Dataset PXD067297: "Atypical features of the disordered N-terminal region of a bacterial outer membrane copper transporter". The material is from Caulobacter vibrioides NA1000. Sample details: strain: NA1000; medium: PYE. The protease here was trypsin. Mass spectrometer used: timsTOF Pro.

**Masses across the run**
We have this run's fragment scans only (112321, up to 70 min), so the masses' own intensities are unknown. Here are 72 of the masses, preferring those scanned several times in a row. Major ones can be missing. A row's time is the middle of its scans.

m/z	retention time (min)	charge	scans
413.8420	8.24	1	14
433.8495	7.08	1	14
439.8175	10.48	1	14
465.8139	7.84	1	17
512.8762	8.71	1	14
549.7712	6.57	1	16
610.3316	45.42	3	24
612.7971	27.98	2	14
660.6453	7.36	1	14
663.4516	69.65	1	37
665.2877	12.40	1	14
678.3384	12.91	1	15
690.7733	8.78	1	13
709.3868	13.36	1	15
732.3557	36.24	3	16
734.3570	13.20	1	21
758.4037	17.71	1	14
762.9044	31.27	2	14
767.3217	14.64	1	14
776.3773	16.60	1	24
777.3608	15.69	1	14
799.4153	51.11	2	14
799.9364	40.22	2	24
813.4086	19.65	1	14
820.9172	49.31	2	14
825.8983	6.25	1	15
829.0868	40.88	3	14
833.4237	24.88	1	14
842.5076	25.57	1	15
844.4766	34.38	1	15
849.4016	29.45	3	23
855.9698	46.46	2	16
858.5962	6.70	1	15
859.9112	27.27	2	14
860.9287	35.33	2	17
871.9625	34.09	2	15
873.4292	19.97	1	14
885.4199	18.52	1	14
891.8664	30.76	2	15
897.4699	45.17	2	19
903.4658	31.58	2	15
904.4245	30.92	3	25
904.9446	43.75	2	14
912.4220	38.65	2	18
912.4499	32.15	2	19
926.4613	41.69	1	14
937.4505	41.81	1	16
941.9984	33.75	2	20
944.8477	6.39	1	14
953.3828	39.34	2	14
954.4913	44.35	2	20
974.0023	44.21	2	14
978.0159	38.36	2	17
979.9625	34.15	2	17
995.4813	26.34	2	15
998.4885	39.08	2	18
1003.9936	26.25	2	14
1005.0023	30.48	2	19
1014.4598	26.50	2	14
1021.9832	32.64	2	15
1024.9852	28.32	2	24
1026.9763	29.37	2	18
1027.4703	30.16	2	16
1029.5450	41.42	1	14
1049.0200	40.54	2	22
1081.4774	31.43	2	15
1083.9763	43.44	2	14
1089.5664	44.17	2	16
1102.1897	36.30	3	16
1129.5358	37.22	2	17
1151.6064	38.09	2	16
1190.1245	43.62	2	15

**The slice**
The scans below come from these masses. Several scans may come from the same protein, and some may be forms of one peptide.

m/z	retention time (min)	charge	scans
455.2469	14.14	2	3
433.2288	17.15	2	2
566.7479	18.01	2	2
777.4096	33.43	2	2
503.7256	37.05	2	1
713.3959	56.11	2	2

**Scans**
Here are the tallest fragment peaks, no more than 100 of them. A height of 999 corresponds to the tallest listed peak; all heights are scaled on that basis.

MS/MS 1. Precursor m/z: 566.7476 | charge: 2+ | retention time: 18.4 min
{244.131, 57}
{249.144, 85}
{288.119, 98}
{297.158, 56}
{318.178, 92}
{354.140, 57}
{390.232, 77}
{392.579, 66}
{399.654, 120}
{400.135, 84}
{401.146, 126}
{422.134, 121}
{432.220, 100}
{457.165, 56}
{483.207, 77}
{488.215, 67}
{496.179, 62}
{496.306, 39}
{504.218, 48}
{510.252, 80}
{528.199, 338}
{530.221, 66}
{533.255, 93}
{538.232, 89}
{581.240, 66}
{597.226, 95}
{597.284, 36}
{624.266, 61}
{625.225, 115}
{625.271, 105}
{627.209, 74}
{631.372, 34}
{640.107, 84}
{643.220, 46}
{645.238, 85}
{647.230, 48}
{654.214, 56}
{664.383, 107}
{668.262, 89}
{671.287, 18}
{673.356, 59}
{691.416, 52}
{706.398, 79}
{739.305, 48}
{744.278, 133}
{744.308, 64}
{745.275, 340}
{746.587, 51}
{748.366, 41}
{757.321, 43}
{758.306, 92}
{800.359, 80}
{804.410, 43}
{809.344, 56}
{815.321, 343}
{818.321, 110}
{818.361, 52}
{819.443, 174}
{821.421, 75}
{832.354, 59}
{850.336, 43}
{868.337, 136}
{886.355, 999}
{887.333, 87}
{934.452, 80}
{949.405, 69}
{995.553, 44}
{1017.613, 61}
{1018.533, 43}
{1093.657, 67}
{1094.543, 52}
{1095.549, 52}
Identified fragments:
y4	457.165
y5 +A	528.199
y6 +D	643.220
y7 +T	744.278
y8 +A	815.321
y9 +A	886.355
b3 +FVA	318.178
y6-H2O	625.225
y9-H2O	868.337
int(ATD)	288.119
Best hit: FVAATDAGHDE, probability 99%

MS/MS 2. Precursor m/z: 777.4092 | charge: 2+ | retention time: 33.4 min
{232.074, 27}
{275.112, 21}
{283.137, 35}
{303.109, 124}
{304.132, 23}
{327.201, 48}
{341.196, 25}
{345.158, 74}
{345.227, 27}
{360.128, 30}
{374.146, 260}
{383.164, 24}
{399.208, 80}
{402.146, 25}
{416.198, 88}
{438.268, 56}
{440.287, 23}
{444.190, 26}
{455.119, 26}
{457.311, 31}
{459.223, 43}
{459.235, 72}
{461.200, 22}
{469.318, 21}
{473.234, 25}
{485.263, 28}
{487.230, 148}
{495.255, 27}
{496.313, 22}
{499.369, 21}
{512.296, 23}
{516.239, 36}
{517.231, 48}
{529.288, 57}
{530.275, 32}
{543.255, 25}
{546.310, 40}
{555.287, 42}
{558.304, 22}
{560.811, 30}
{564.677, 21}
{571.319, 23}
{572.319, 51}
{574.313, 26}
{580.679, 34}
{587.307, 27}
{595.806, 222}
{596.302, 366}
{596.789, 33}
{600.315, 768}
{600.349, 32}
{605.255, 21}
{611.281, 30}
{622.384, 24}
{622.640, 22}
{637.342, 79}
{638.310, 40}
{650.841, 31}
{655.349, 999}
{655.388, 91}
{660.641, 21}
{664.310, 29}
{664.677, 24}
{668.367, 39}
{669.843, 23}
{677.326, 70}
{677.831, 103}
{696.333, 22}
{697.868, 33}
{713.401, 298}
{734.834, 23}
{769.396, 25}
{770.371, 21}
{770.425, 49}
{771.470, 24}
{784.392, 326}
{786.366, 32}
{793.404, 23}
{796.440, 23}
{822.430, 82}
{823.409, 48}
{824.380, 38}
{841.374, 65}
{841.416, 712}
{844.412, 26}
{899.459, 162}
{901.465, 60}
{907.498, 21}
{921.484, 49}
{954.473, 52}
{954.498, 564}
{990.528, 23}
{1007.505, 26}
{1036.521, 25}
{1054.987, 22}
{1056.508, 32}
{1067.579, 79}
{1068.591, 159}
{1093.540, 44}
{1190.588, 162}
Identified fragments:
y5	558.304
y6 +P	655.349
y7 +E	784.392
y8 +G	841.416
y9 +I	954.498
y10 +L	1067.579
b3 +AAC(+57.02)	303.109
b4 +A	374.146
b5 +L	487.230
b6 +L	600.315
b7 +I	713.401
b8 +G	770.425
b9 +E	899.459
y6-H2O	637.342
y8-H2O	823.409
y8-NH3	824.380
y13-NH3++	697.868
a3	275.112
a5	459.235
a6	572.319
int(AC(+57.02))	232.074
int(C(+57.02)AL)	345.158
int(AC(+57.02)AL)	416.198
Best hit: AAC(+57.02)ALLIGEPPSAQR, probability 99%

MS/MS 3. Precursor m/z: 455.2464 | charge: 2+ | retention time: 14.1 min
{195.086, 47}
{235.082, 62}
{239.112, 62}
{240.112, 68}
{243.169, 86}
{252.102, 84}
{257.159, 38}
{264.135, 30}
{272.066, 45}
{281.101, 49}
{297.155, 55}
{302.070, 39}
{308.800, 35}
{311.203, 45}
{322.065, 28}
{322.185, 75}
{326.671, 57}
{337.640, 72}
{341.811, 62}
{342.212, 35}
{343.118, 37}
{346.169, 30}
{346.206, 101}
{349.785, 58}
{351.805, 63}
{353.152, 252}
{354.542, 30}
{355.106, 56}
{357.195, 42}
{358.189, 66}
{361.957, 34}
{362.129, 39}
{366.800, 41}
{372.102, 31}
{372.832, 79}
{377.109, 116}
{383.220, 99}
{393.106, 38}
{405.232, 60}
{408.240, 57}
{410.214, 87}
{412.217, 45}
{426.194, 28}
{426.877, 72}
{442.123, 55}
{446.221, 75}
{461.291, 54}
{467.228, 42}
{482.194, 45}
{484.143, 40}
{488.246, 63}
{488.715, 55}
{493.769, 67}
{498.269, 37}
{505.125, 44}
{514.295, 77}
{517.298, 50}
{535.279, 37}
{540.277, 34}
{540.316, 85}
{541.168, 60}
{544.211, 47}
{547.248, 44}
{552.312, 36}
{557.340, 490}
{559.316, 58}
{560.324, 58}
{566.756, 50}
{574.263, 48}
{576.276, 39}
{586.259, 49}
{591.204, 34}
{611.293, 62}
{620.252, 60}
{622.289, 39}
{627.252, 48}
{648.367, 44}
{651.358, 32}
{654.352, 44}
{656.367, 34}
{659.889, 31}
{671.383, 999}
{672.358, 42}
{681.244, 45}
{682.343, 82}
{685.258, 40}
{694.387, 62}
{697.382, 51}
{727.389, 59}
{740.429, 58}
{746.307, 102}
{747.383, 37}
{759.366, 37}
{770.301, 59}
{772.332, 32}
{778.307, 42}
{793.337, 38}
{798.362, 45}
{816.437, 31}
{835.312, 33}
Identified fragments: -
Best hit: no confident match

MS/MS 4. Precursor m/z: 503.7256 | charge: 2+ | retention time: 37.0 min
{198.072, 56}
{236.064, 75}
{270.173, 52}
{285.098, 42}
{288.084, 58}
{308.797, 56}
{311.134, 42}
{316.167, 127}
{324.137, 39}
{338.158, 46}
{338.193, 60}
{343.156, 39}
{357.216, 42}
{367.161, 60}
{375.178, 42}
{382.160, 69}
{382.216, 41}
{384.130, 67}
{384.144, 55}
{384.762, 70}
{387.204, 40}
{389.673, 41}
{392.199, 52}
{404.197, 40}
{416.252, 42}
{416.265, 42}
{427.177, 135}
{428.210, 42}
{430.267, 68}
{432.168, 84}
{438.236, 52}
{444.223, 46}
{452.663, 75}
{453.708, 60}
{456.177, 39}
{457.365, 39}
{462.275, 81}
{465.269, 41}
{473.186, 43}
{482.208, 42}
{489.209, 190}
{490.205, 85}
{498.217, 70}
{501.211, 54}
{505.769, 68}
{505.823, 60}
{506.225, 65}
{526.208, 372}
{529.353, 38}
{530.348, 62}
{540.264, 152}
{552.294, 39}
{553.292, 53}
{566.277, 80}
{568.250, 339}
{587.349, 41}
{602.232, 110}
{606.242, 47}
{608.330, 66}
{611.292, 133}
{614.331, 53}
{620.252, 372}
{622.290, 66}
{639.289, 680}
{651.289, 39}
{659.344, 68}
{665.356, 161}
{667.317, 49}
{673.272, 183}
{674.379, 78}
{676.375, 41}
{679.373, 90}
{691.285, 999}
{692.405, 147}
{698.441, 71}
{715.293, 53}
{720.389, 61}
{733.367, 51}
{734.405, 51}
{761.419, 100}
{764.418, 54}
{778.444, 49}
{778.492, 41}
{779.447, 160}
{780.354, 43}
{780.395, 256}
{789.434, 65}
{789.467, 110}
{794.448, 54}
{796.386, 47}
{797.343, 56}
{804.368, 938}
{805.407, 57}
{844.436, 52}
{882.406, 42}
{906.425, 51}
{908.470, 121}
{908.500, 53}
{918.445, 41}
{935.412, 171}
Identified fragments:
y4	489.209
y5 +M	620.252
y6 +A	691.285
y7 +L	804.368
y8 +M	935.412
b3 +AML	316.167
b4 +A	387.204
y5-H2O	602.232
y6-H2O	673.272
int(MDH)	384.130
Best hit: AMLAMDHAF, probability 99%

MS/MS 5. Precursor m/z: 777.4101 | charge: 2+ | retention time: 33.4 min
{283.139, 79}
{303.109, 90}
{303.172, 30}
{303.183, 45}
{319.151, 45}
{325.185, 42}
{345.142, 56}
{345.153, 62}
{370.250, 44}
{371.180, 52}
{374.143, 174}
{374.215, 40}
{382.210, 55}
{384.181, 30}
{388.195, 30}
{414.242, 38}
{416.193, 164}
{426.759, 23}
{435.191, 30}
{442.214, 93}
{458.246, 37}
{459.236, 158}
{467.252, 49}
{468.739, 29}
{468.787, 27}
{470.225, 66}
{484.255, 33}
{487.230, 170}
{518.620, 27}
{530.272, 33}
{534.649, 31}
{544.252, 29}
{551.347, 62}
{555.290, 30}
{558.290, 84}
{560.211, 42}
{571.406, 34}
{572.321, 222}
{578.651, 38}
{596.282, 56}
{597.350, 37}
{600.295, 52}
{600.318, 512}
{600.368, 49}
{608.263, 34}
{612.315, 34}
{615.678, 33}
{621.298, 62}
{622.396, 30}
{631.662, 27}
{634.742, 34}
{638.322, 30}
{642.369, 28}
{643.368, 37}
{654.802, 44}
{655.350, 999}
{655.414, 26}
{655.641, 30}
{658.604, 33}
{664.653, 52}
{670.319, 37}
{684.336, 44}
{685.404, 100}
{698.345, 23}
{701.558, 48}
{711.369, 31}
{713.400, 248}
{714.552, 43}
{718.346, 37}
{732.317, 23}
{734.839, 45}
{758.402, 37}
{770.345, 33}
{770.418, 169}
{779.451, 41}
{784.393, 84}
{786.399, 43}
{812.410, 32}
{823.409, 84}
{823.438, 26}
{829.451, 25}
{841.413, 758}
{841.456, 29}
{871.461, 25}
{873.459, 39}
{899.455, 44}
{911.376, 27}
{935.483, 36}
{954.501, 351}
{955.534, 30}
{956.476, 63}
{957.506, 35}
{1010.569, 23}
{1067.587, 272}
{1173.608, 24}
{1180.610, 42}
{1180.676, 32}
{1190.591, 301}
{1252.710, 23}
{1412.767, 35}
Same precursor as scan 2 and at about the same time. Shared peaks include scan 2's b8, b9, y5, y6, y7, y8, y9 and y10.
Identified fragments:
y2 +QR	303.183
y3 +A	374.215
y5 +PS	558.290
y6 +P	655.350
y7 +E	784.393
y8 +G	841.413
y9 +I	954.501
y10 +L	1067.587
y11 +L	1180.676
b3 +AAC(+57.02)	303.109
b4 +A	374.143
b5 +L	487.230
b6 +L	600.318
b7 +I	713.400
b8 +G	770.418
b9 +E	899.455
b12 +PPS	1180.610
y6-NH3	638.322
y7-NH3++	384.181
y8-H2O	823.409
a5	459.236
a6	572.321
a7	685.404
int(AC(+57.02)AL)	416.193
int(C(+57.02)ALL)	458.246
Best hit: AAC(+57.02)ALLIGEPPSAQR, probability 99%

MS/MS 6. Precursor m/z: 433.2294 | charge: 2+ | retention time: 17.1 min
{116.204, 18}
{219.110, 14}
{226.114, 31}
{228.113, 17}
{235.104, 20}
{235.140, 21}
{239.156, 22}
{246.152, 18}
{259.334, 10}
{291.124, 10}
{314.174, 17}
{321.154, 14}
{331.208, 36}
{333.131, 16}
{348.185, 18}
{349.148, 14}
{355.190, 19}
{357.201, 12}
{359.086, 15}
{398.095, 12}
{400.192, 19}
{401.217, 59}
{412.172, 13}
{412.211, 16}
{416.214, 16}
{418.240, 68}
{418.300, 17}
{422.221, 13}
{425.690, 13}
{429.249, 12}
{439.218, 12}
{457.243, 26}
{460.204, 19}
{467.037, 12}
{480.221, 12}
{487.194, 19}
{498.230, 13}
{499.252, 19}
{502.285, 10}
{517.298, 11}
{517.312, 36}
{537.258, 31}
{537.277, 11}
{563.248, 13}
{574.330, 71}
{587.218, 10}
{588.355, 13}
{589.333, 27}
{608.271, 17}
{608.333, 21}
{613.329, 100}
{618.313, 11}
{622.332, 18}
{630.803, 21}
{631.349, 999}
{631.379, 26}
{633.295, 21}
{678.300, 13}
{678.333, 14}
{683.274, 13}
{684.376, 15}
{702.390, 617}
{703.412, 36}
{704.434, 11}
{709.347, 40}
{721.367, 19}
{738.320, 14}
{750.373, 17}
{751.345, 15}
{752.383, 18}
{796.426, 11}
Identified fragments:
y3 +GVR	331.208
y4 +S	418.240
y5 +V	517.312
y6 +G	574.330
y7 +G	631.349
y8 +A	702.390
b2 +YA	235.104
b4 +GG	349.148
y4-NH3	401.217
y8-H2O	684.376
a4	321.154
Best hit: YAGGVSGVR, probability 99%

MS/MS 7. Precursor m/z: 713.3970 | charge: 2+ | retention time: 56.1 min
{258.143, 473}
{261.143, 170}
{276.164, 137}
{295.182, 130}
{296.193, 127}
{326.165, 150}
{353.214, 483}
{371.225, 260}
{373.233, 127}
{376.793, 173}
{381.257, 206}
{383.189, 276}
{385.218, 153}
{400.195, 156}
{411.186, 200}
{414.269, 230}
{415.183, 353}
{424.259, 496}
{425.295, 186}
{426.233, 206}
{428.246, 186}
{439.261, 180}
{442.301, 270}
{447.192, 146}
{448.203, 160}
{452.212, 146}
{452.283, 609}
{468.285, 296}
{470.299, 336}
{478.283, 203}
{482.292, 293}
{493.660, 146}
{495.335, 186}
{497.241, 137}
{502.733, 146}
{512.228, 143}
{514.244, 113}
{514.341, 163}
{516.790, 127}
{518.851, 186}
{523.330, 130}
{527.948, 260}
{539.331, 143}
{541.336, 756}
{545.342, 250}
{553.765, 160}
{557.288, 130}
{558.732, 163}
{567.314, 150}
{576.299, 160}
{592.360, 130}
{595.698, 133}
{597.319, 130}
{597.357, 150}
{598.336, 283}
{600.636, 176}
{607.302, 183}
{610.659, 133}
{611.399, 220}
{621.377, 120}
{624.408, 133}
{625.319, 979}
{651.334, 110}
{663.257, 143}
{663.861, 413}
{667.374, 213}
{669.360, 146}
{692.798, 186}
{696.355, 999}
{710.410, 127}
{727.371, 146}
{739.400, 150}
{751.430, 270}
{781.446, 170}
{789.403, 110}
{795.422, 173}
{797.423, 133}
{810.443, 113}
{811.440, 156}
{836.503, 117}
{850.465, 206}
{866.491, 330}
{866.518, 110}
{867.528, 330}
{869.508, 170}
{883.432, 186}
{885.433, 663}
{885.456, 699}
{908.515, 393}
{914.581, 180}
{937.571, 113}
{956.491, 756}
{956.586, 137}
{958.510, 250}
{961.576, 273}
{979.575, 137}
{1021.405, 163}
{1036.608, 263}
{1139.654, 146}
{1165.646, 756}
Identified fragments:
y2 +IE	261.143
y8	885.456
y9 +A	956.491
b3 +VGT	258.143
b4 +L	371.225
b5 +V	470.299
b6 +A	541.336
b9 +PLD	866.491
b10 +L	979.575
b11 +G	1036.608
b12 +E	1165.646
b4-H2O	353.214
b5-H2O	452.283
b6-H2O	523.330
b10-H2O	961.576
a5	442.301
int(DLGE)	415.183
int(PLDLGE)	625.319
Best hit: VGTLVAPLDLGEIE, probability 99%

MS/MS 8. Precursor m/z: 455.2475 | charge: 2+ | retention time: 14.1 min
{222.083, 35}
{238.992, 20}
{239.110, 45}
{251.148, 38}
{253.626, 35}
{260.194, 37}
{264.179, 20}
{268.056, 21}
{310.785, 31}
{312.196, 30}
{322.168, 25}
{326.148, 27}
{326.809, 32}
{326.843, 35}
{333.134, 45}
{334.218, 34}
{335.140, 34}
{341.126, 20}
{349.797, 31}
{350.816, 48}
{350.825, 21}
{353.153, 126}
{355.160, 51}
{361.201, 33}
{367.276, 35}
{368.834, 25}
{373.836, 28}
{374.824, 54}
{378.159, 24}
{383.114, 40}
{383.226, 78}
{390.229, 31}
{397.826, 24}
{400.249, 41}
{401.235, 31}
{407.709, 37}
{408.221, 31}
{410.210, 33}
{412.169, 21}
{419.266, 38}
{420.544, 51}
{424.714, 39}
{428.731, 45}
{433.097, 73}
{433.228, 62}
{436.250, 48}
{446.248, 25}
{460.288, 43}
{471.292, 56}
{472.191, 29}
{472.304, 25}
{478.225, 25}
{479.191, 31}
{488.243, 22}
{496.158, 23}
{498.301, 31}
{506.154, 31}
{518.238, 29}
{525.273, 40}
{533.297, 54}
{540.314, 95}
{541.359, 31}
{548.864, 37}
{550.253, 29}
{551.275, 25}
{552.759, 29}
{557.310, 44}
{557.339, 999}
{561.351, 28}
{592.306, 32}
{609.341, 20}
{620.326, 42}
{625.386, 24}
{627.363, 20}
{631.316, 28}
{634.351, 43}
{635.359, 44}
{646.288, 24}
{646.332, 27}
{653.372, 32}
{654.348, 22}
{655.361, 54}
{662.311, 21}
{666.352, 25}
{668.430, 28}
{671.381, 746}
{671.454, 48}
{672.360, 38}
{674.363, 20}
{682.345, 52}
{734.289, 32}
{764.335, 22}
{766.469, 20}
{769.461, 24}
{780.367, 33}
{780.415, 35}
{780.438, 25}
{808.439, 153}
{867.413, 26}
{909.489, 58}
Identified fragments:
y4	460.288
y5 +P	557.339
y6 +N	671.381
y7 +H	808.439
b2 +TH	239.110
b3 +N	353.153
y5-NH3	540.314
y6-H2O	653.372
y6-NH3	654.348
b6-H2O	646.332
parent-H2O++	446.248
parent	909.489
int(PTLA)	383.226
Best hit: THNPTLAR, probability 95%

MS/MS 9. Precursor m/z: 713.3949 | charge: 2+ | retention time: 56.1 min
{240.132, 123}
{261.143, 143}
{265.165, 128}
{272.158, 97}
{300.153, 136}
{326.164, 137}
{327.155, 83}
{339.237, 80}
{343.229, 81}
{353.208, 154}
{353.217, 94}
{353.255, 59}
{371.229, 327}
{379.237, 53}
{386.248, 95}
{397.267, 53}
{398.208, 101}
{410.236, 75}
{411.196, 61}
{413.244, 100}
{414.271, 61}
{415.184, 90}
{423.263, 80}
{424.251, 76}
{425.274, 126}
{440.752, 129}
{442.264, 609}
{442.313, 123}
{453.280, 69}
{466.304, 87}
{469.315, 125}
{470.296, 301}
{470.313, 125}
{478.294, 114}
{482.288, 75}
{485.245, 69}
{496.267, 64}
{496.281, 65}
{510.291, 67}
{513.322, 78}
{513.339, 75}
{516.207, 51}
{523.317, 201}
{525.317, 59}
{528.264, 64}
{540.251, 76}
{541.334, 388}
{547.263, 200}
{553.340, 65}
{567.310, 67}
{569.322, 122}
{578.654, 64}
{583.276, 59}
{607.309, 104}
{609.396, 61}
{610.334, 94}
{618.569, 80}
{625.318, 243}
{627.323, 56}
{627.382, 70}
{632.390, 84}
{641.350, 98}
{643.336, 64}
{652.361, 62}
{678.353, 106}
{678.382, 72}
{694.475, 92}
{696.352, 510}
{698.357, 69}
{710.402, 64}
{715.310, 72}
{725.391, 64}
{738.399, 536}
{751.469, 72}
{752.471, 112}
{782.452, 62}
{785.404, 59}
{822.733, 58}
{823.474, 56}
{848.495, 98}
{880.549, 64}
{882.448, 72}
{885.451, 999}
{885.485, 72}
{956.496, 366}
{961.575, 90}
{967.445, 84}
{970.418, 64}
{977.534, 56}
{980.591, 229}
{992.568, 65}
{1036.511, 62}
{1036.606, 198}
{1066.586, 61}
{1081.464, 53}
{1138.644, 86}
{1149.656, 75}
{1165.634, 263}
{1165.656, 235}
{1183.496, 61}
Same precursor as scan 7 and at about the same time. The peaks in common include that scan's b4, b5, b6, b11, b12, y2, y8 and y9.
Identified fragments:
y2 +IE	261.143
y8	885.451
y9 +A	956.496
b4	371.229
b5 +V	470.296
b6 +A	541.334
b8 +PL	751.469
b11 +DLG	1036.606
b12 +E	1165.656
b3-H2O	240.132
b4-H2O	353.217
b6-H2O	523.317
b9-H2O	848.495
b10-H2O	961.575
a6	513.339
int(LGE)	300.153
int(DLGE)	415.184
int(PLDLGE)	625.318
Best hit: VGTLVAPLDLGEIE, probability 90%

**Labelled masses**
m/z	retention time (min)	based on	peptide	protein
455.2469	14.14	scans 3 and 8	THNPTLAR	GntR family transcriptional regulator (A0A0H3C4Y8)
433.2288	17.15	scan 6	YAGGVSGVR	GntR family transcriptional regulator (A0A0H3C4Y8)
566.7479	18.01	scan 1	FVAATDAGHDE	Zinc-finger domain protein (A0A0H3C5C9)
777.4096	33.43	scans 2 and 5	AAC(+57.02)ALLIGEPPSAQR	GntR family transcriptional regulator (A0A0H3C4Y8)
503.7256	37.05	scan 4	AMLAMDHAF	GntR family transcriptional regulator (A0A0H3C4Y8)
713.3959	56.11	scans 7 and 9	VGTLVAPLDLGEIE	GntR family transcriptional regulator (A0A0H3C4Y8)

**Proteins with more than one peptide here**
- Scans 2, 4, 5, 6, 7, 8 and 9: 5 peptides of GntR family transcriptional regulator (CCNA_00928, A0A0H3C4Y8). These scans cover residues 51-59, 77-90, 137-145, 153-160 and 209-223 of its 224 residues.